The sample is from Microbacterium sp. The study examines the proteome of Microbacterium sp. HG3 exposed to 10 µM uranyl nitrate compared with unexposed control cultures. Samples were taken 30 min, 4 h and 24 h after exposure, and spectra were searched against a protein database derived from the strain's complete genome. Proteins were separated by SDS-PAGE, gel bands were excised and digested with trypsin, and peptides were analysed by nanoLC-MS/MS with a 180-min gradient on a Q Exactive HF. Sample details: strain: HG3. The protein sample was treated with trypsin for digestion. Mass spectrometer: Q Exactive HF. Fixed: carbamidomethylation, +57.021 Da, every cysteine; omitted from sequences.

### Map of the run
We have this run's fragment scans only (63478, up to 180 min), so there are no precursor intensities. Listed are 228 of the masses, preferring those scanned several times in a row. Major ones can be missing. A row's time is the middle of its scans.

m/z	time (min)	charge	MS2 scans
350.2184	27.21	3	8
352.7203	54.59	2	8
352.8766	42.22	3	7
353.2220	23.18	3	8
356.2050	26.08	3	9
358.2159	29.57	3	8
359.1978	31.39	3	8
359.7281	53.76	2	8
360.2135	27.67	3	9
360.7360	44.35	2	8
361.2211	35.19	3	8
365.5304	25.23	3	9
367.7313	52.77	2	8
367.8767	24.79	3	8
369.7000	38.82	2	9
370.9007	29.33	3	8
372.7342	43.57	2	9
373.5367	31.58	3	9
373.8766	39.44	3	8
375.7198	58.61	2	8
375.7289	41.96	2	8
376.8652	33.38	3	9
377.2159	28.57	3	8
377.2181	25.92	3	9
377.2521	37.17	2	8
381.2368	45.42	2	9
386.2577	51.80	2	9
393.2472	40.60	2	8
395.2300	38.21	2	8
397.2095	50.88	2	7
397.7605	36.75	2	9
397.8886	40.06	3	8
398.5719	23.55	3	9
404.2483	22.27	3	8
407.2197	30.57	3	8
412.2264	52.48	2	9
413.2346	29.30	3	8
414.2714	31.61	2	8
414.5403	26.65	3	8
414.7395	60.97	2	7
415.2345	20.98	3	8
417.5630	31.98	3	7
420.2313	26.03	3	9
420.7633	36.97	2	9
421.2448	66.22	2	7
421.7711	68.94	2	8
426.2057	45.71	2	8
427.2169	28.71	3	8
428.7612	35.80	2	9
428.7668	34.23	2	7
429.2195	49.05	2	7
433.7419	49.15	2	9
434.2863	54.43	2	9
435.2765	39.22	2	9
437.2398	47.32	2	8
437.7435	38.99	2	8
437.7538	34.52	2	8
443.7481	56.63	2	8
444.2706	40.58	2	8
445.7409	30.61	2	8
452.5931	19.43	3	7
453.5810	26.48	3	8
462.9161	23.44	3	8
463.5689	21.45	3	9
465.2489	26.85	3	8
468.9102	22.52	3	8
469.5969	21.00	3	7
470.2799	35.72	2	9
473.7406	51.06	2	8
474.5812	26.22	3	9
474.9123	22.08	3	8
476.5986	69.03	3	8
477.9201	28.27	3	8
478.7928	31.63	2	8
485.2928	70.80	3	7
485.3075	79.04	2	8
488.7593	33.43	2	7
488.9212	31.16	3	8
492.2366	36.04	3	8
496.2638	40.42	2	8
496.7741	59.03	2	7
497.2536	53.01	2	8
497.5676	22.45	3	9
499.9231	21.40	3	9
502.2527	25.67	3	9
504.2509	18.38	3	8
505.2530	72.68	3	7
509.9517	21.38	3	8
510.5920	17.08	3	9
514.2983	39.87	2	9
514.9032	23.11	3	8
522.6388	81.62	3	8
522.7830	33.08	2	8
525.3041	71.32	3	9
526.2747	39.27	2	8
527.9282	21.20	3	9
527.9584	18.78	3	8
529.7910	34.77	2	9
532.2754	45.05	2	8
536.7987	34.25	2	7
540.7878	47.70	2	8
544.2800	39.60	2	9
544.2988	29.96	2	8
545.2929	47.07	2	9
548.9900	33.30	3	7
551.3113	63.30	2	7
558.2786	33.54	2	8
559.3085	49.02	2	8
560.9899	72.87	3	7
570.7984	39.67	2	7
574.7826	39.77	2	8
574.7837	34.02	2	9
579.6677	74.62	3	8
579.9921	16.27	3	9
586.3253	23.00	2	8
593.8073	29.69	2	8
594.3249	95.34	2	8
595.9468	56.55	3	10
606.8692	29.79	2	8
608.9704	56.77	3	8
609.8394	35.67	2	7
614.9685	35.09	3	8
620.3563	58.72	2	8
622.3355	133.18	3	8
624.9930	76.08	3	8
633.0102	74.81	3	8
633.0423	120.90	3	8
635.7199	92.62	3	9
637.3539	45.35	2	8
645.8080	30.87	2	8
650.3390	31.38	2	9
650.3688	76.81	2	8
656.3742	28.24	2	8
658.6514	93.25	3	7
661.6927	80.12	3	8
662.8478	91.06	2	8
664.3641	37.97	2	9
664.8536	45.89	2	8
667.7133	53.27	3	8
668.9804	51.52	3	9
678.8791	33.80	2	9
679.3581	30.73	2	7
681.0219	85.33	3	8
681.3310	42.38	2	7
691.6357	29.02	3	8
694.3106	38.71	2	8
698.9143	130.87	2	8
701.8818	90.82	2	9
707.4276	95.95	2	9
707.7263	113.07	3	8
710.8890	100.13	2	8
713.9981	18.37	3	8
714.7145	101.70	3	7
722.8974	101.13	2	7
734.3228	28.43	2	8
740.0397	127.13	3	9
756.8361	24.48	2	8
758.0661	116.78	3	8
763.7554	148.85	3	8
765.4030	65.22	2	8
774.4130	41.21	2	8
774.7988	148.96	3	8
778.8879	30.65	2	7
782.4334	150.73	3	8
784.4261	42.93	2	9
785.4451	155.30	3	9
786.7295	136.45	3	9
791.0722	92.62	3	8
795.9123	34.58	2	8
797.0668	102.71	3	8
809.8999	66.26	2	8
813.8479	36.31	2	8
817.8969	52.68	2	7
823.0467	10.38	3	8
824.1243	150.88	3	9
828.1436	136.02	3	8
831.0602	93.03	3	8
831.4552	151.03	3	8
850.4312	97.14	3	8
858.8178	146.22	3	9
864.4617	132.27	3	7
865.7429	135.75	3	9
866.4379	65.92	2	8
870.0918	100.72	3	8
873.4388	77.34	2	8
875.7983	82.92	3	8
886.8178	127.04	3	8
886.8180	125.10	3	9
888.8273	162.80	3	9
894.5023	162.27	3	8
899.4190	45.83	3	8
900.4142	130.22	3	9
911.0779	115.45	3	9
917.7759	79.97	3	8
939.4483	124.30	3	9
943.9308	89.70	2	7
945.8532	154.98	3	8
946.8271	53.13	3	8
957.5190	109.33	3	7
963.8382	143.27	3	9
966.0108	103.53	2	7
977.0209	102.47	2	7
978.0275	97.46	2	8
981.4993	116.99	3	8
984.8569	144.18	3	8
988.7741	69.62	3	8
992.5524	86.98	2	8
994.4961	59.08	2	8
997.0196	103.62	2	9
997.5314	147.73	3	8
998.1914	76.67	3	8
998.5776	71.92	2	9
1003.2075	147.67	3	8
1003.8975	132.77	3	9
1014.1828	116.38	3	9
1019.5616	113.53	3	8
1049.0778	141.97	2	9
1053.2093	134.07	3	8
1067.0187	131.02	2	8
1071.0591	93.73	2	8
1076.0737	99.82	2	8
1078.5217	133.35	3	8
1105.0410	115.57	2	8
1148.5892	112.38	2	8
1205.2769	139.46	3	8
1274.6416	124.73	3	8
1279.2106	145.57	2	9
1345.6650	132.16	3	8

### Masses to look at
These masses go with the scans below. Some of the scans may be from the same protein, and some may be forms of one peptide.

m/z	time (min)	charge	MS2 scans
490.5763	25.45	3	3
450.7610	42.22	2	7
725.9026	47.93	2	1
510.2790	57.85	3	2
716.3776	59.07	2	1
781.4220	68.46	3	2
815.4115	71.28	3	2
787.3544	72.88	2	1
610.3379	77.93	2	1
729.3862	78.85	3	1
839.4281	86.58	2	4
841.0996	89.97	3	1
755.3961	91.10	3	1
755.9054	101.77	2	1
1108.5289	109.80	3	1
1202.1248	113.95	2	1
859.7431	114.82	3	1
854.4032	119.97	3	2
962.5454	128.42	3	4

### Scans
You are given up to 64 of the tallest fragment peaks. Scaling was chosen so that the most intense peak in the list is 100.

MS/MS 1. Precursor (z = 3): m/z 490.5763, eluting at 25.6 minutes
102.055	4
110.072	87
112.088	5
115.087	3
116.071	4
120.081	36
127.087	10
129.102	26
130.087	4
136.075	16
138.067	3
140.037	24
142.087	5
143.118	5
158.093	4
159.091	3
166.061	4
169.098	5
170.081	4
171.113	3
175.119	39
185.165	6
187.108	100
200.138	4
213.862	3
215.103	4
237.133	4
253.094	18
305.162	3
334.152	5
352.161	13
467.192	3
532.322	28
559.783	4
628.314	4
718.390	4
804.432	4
Fragment annotation: y1 at 175.119; y4 at 532.322; y6 at 718.390; y9++ at 559.783; y10++ at 628.314; b2 at 215.103; b3 at 352.161; b4 at 467.192; y1-NH3 at 158.093; y2-NH3 at 305.162; b3-H2O at 334.152; a2 at 187.108; internal VH at 237.133; internal HD at 253.094; immonium E at 102.055; immonium H at 110.072; immonium R-NH3 at 112.088; immonium F at 120.081
Proposed peptide: DVHDERGEPLFR
Estimated confidence: very strong
Protein: Uncharacterized protein (MLI01_10680, A0A4Y4B8G5, Microbacterium maritypicum)

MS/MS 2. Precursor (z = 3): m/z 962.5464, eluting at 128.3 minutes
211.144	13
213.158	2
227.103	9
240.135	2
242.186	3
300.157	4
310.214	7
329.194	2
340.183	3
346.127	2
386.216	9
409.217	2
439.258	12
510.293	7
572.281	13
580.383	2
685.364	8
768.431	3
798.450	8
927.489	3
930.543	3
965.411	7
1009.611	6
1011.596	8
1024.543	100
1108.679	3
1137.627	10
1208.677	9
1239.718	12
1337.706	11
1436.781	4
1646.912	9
Fragment annotation: y3 at 329.194; y4 at 386.216; y6 at 572.281; y7 at 685.364; y8 at 798.450; y9 at 927.489; y10 at 1024.543; y11 at 1137.627; y12 at 1208.677; y13 at 1337.706; y14 at 1436.781; y16 at 1646.912; b2 at 213.158; b6 at 580.383; b11 at 1009.611; b12 at 1108.679; b13 at 1239.718; b4-NH3++ at 211.144; internal PE at 227.103; internal PAA at 240.135; internal LK at 242.186; internal VEA at 300.157; internal PLV at 310.214; internal PLVE at 439.258; internal PLVEA at 510.293
Proposed peptide: VLKPAASTLAGVMPLVEALPEILGEGGPR
Estimated confidence: very strong

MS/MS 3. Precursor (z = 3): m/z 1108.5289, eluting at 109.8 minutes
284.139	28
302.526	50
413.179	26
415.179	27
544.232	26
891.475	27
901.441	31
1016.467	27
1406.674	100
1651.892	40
Fragment annotation: y7 at 901.441; y8 at 1016.467; y12 at 1406.674; b3 at 415.179; internal PW at 284.139; internal PWE at 413.179
Proposed peptide: MPWELDGQTVALNMIDTPGHVDFTYEVSR selected as M+2
Estimated confidence: weak
Protein: Elongation factor 4 (lepA, A0AAJ5VDQ4, Microbacterium maritypicum), if the peptide is right

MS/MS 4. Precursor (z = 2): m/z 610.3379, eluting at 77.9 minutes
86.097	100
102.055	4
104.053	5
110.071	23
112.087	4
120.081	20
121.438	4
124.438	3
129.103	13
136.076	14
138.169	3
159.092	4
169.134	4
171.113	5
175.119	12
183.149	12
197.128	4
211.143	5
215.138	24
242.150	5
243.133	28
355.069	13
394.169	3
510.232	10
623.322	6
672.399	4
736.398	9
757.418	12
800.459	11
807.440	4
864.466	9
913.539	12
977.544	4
Fragment annotation: y1 at 175.119; y4 at 510.232; y5 at 623.322; y6 at 736.398; y7 at 807.440; y8 at 864.466; y9 at 977.544; b2 at 243.133; y6-CH4SO at 672.399; y8-CH4SO at 800.459; y9-CH4SO at 913.539; a2 at 215.138; internal LG at 171.113; internal LGA at 242.150; immonium L/I at 86.097; immonium E at 102.055; immonium M at 104.053; immonium R-NH3 at 112.087
Proposed peptide: IELGALLTM[Oxidation]SR
Estimated confidence: very strong

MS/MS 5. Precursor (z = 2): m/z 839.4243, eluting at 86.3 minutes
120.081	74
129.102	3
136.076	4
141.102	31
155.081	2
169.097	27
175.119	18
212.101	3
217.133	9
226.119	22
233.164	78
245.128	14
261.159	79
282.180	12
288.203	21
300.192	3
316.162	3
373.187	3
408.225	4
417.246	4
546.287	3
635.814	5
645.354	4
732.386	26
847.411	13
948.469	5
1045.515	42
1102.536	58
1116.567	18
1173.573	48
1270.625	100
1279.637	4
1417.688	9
Fragment annotation: y1 at 175.119; y2 at 288.203; y3 at 417.246; y4 at 546.287; y5 at 645.354; y6 at 732.386; y7 at 847.411; y8 at 948.469; y9 at 1045.515; y10 at 1102.536; y11 at 1173.573; y12 at 1270.625; y12++ at 635.814; y13 at 1417.688; b2 at 261.159; b3 at 408.225; a2 at 233.164; internal PA-CO at 141.102; internal GP at 155.081; internal PA at 169.097; internal FP-CO at 217.133; internal PAG at 226.119; internal FP at 245.128; internal FPAG at 373.187; immonium F at 120.081
Proposed peptide: LFFPAGPTDSVEELR
Estimated confidence: very strong

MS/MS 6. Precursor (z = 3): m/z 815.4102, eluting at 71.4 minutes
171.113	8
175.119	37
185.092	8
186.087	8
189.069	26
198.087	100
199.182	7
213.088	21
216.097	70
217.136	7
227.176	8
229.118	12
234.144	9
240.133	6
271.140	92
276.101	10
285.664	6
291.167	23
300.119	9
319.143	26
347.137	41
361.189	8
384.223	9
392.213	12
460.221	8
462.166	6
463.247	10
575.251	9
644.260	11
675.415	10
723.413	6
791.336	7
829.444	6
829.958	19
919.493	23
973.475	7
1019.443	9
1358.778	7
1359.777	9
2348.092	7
Fragment annotation: y2 at 234.144; y3 at 291.167; y4 at 392.213; y5 at 463.247; y13 at 1358.778; y16++ at 829.444; b3 at 216.097; b4 at 347.137; b5 at 460.221; b6 at 575.251; b3-H2O at 198.087; a4 at 319.143; internal PS at 185.092; internal GM at 189.069; internal IL-CO at 199.182; internal DP at 213.088; internal IL at 227.176; internal ID at 229.118; internal SGM at 276.101; internal DPS at 300.119; y13 M+1 at 1359.777
Proposed peptide: ASGMIDPDPSDAPTRPILFATGSK
Estimated confidence: strong
Protein: Alpha/beta hydrolase (NMQ05_17625, A0ACD4B601, Microbacterium maritypicum)

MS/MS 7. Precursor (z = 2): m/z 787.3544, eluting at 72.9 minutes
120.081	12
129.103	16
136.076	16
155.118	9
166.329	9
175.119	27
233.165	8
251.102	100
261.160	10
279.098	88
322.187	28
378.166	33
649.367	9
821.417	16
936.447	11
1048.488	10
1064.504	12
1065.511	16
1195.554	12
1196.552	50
Fragment annotation: y1 at 175.119; y2 at 322.187; y5 at 649.367; y7 at 821.417; y8 at 936.447; y9 at 1064.504; y10 at 1195.554; b2 at 279.098; b3 at 378.166; a2 at 251.102; immonium F at 120.081; immonium Y at 136.076; y9 M+1 at 1065.511; y10 M+1 at 1196.552
Proposed peptide: DYVMQDGDVVEFR selected as M+1
Estimated confidence: strong
Protein: Ribosome-binding ATPase YchF (ychF, A0AAD3X3V4, Microbacterium maritypicum)

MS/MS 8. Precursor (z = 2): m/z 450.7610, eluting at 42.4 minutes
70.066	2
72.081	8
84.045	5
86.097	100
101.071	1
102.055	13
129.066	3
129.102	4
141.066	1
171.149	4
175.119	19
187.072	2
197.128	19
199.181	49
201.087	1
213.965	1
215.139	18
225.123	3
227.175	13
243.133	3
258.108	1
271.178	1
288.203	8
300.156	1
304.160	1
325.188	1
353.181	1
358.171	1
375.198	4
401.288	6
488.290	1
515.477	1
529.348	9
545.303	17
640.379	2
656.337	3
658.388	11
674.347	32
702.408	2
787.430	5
Fragment annotation: y1 at 175.119; y2 at 304.160; y3 at 375.198; y5 at 545.303; y6 at 674.347; y7 at 787.430; b2 at 227.175; y3-NH3 at 358.171; y6-H2O at 656.337; a2 at 199.181; internal EG at 187.072; internal AE at 201.087; internal LE-CO at 215.139; internal LE-H2O at 225.123; internal LE at 243.133; internal LEG at 300.156; immonium E-H2O at 84.045; immonium L/I at 86.097; immonium E at 102.055
Proposed peptide: LLEGLAER
Estimated confidence: very strong

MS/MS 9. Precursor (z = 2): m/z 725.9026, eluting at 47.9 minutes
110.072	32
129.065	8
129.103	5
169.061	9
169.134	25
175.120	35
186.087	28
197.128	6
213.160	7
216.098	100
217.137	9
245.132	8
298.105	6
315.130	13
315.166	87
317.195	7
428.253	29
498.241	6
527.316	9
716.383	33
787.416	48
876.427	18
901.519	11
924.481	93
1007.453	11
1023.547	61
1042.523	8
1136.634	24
Fragment annotation: y1 at 175.120; y6 at 716.383; y7 at 787.416; y8 at 924.481; y9 at 1023.547; y10 at 1136.634; b2 at 216.098; b3 at 315.166; b4 at 428.253; b5 at 527.316; internal AG at 129.065; internal AGG at 186.087; internal VL at 213.160; immonium H at 110.072
Proposed peptide: TNVLVHAGGIWQR
Estimated confidence: very strong

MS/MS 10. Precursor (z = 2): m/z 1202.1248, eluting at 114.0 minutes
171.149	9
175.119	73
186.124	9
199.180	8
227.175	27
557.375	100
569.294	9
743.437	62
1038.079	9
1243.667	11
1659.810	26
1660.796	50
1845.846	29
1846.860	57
Fragment annotation: y1 at 175.119; y5 at 557.375; y7 at 743.437; b16 at 1659.810; b18 at 1845.846; a2 at 186.124; b18 M+1 at 1846.860
Proposed peptide: NVDGTDREALFAALADADAVLVR selected as M+1
Estimated confidence: weak

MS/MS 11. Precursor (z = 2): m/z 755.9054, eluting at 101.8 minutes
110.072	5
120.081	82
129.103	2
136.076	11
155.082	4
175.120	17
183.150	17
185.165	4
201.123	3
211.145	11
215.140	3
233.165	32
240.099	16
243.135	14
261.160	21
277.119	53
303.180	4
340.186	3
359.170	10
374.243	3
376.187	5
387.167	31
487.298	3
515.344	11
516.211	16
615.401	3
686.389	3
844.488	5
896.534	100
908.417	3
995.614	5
Fragment annotation: y1 at 175.120; y3 at 303.180; y5 at 487.298; y7 at 686.389; y9 at 896.534; y10 at 995.614; b2 at 240.099; b3 at 387.167; b4 at 516.211; a3 at 359.170; internal PI-CO at 183.150; internal PI at 211.145; internal FE at 277.119; internal FEV at 376.187; immonium F at 120.081
Proposed peptide: [Gln->pyro-Glu]-QQFEVPIQAAIGAR
Estimated confidence: very strong
Protein: Elongation factor 4 (lepA, A0AAJ5VDQ4, Microbacterium maritypicum)

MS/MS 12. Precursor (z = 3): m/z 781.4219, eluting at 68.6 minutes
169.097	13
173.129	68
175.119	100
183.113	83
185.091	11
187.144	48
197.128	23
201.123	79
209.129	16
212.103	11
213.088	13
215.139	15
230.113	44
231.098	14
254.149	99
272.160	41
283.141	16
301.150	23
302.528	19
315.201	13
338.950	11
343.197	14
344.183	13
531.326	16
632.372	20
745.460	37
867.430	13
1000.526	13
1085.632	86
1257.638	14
Fragment annotation: y1 at 175.119; y4 at 531.326; y5 at 632.372; y6 at 745.460; y10 at 1085.632; y18++ at 1000.526; b2 at 201.123; b3 at 272.160; b4 at 343.197; b2-H2O at 183.113; b3-H2O at 254.149; a2 at 173.129; a4 at 315.201; internal DP-CO at 185.091; internal LT-CO at 187.144; internal LT-H2O at 197.128; internal SAA-H2O at 212.103; internal DP at 213.088; internal LT at 215.139; internal SAA at 230.113; internal TE at 231.098; internal SAAA at 301.150; internal LTE at 344.183
Proposed peptide: LSAAATWLGDRDPGSVLTEVKR
Estimated confidence: strong
Protein: Uncharacterized protein (MLI01_31970, A0A4Y4BC04, Microbacterium maritypicum)

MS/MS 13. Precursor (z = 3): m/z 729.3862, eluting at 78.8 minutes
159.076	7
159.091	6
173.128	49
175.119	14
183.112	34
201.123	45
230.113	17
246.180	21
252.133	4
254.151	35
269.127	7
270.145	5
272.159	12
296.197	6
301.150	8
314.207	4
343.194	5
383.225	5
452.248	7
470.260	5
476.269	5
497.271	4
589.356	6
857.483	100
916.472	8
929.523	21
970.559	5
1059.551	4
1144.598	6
Relative to scan 12, this peptide measures about 156.11 Da lighter. Shared peaks include scan 12's b2, b3 and b4. Moved by the same mass: scan 12's y5 to 476.269 (y4 here), y6 to 589.356 (y5 here), y10 to 929.523 (y9 here).
Fragment annotation: y2 at 246.180; y4 at 476.269; y5 at 589.356; y9 at 929.523; b2 at 201.123; b3 at 272.159; b4 at 343.194; b2-H2O at 183.112; b3-H2O at 254.151; b6-H2O at 497.271; a2 at 173.128; internal SA at 159.076; internal SAA at 230.113; internal VLT-H2O at 296.197; internal SAAA at 301.150; internal VLT at 314.207; immonium W at 159.091
Proposed peptide: LSAAATWLGDRDPGSVLTEVK
Estimated confidence: strong
Protein: Uncharacterized protein (MLI01_31970, A0A4Y4BC04, Microbacterium maritypicum)

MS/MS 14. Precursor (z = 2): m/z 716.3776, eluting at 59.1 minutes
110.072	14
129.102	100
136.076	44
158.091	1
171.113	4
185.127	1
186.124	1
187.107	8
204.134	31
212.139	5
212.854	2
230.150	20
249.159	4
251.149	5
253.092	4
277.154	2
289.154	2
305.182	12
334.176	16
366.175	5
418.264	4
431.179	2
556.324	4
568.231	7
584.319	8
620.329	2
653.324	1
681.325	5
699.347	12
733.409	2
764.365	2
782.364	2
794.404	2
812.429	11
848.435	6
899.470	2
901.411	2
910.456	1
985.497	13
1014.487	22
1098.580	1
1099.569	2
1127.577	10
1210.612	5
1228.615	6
Fragment annotation: y2 at 204.134; y3 at 305.182; y4 at 418.264; y6 at 620.329; y7 at 733.409; y8 at 848.435; y9 at 985.497; y10 at 1098.580; b2 at 171.113; b3 at 334.176; b5 at 584.319; b6 at 699.347; b7 at 812.429; b8 at 899.470; b9 at 1014.487; b10 at 1127.577; b11 at 1228.615; y2-H2O at 186.124; y2-NH3 at 187.107; b11-H2O at 1210.612; a5 at 556.324; internal TK-H2O at 212.139; internal TK at 230.150; internal YL-CO at 249.159; internal LH at 251.149; internal HD at 253.092; internal YL at 277.154; internal LHD at 366.175; internal DISD at 431.179; immonium H at 110.072; immonium Y at 136.076
Proposed peptide: IGYLHDISDITKG
Estimated confidence: very strong
Protein: Uncharacterized protein (MLI01_10680, A0A4Y4B8G5, Microbacterium maritypicum)

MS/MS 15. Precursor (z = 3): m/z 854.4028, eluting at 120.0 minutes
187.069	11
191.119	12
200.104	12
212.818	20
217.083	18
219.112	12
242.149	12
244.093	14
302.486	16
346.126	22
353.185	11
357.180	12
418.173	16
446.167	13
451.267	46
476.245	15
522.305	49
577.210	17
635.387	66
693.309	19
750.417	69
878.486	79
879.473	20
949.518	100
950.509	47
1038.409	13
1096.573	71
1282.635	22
Fragment annotation: y3 at 451.267; y4 at 522.305; y5 at 635.387; y6 at 750.417; y7 at 878.486; y8 at 949.518; y9 at 1096.573; y11 at 1282.635; b7 at 693.309; b10 at 1038.409; b5-NH3 at 446.167; b6-NH3 at 577.210; internal AF-CO at 191.119; internal AQ at 200.104; internal SE at 217.083; internal AF at 219.112; internal LQ at 242.149; internal QD at 244.093; internal SEE at 346.126; internal LQD at 357.180
Proposed peptide: YGGNAMVSEELQDAFAQDIAYLR
Estimated confidence: strong
Protein: Acetylglutamate kinase (argB, A0ACD4B9X3, Microbacterium maritypicum)

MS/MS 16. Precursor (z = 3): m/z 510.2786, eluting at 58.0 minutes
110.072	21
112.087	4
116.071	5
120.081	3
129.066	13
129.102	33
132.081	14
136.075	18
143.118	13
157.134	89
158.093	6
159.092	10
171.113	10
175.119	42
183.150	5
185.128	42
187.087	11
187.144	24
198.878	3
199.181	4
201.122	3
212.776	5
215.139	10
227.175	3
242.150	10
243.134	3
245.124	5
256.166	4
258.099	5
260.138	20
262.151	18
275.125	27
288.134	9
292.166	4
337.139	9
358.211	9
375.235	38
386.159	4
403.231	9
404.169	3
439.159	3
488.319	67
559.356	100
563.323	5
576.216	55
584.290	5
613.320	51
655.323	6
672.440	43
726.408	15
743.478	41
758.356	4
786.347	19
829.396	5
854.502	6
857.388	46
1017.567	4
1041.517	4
Fragment annotation: y1 at 175.119; y2 at 262.151; y3 at 375.235; y4 at 488.319; y5 at 559.356; y6 at 672.440; y7 at 743.478; b2 at 275.125; b3 at 404.169; b5 at 576.216; b6++ at 337.139; b7 at 786.347; b8 at 857.388; b10 at 1041.517; y1-NH3 at 158.093; y2-NH3 at 245.124; y3-NH3 at 358.211; b3-H2O at 386.159; a7 at 758.356; a8 at 829.396; internal IL-CO at 199.181; internal LS at 201.122; internal IL at 227.175; internal ALA at 256.166; internal HEDG at 439.159; immonium H at 110.072; immonium R-NH3 at 112.087
Proposed peptide: HHEDGPIALAILSR
Estimated confidence: very strong
Protein: Folate-binding protein (NMQ05_13730, A0ACD4B3J0, Microbacterium maritypicum)
Probably mixed in: ALGLGTYKLPFGHR, charge 3, m/z 510.63; its peaks: b2 at 185.128; b3 at 242.150; y5 at 613.320; y6 at 726.408; y7 at 854.502; y8 at 1017.567

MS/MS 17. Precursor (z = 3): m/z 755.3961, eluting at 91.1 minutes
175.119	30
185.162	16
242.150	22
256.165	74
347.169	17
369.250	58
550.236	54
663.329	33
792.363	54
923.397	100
Fragment annotation: y1 at 175.119; y4 at 550.236; y5 at 663.329; y6 at 792.363; y7 at 923.397; b3 at 256.165; b4 at 369.250
Proposed peptide: AAILLPKDYVGTVMELCQSR
Estimated confidence: strong
Protein: Elongation factor 4 (lepA, A0AAJ5VDQ4, Microbacterium maritypicum)

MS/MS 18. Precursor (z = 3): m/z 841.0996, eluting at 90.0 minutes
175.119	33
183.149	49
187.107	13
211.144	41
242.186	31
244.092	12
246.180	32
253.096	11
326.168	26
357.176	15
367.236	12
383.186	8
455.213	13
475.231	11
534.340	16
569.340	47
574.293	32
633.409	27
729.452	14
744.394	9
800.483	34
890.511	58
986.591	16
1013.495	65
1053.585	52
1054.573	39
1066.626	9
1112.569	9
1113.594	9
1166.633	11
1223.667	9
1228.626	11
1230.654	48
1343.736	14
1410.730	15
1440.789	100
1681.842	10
Fragment annotation: y1 at 175.119; y4 at 475.231; y5 at 574.293; y7 at 744.394; y10 at 1013.495; y11 at 1112.569; b5 at 534.340; b6 at 633.409; b8 at 890.511; b9 at 1053.585; b11 at 1223.667; internal GAD at 244.092; internal VQE at 357.176; internal PGIV at 367.236
Proposed peptide: AIVHLVQEYLGADVGDPGIVNGER
Estimated confidence: strong
Probably mixed in: LKPLDESVAAVEAIVK, charge 2, m/z 841.49; its peaks: b2 at 242.186; y2 at 246.180; y7 at 729.452; y8 at 800.483; y10 at 986.591; y12 at 1230.654; y13 at 1343.736; y14 at 1440.789

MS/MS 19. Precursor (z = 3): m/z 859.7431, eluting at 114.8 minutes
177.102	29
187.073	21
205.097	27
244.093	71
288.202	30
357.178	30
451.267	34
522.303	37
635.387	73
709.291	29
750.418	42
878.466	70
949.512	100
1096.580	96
Against scan 15, this peptide measures about 16.02 Da heavier. The peaks in common include that scan's y3, y4, y5, y6, y7, y8 and y9.
Fragment annotation: y2 at 288.202; y3 at 451.267; y4 at 522.303; y5 at 635.387; y6 at 750.418; y7 at 878.466; y8 at 949.512; y9 at 1096.580; b7 at 709.291; internal DA at 187.073; internal QD at 244.093; internal LQD at 357.178
Proposed peptide: YGGNAM[Oxidation]VSEELQDAFAQDIAYLR
Estimated confidence: strong
Protein: Acetylglutamate kinase (argB, A0ACD4B9X3, Microbacterium maritypicum)

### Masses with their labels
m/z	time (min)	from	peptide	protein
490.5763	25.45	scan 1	DVHDERGEPLFR	Uncharacterized protein (A0A4Y4B8G5)
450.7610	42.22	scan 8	LLEGLAER	-
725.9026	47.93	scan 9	TNVLVHAGGIWQR	-
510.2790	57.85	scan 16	HHEDGPIALAILSR	Folate-binding protein (A0ACD4B3J0)
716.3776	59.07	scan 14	IGYLHDISDITKG	Uncharacterized protein (A0A4Y4B8G5)
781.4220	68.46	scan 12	LSAAATWLGDRDPGSVLTEVKR	Uncharacterized protein (A0A4Y4BC04)
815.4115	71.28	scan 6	ASGMIDPDPSDAPTRPILFATGSK	Alpha/beta hydrolase (A0ACD4B601)
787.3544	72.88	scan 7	DYVMQDGDVVEFR selected as M+1	ychF
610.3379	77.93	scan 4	IELGALLTM[Oxidation]SR	-
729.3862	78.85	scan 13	LSAAATWLGDRDPGSVLTEVK	Uncharacterized protein (A0A4Y4BC04)
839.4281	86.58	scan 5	LFFPAGPTDSVEELR	-
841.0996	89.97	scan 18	AIVHLVQEYLGADVGDPGIVNGER	-
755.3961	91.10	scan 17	AAILLPKDYVGTVMELCQSR	lepA
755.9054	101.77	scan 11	[Gln->pyro-Glu]-QQFEVPIQAAIGAR	lepA
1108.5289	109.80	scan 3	MPWELDGQTVALNMIDTPGHVDFTYEVSR selected as M+2 (uncertain)	lepA, if the peptide is right
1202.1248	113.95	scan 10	NVDGTDREALFAALADADAVLVR selected as M+1 (uncertain)	-
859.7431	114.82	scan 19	YGGNAM[Oxidation]VSEELQDAFAQDIAYLR	argB
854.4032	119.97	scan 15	YGGNAMVSEELQDAFAQDIAYLR	argB
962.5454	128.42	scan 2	VLKPAASTLAGVMPLVEALPEILGEGGPR	-

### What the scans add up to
- Scans 1 and 14: 2 peptides of Uncharacterized protein (MLI01_10680, A0A4Y4B8G5, Microbacterium maritypicum). These scans cover residues 362-373 and 399-411 of its 411 residues.
- Scans 11 and 17: 2 peptides of Elongation factor 4 (lepA, A0AAJ5VDQ4, Microbacterium maritypicum). These scans cover residues 420-439 and 537-550 of its 617 residues. Scan 3 may belong here too.
- Scans 12 and 13: 2 peptides of Uncharacterized protein (MLI01_31970, A0A4Y4BC04, Microbacterium maritypicum). These scans cover residues 121-142 of its 231 residues.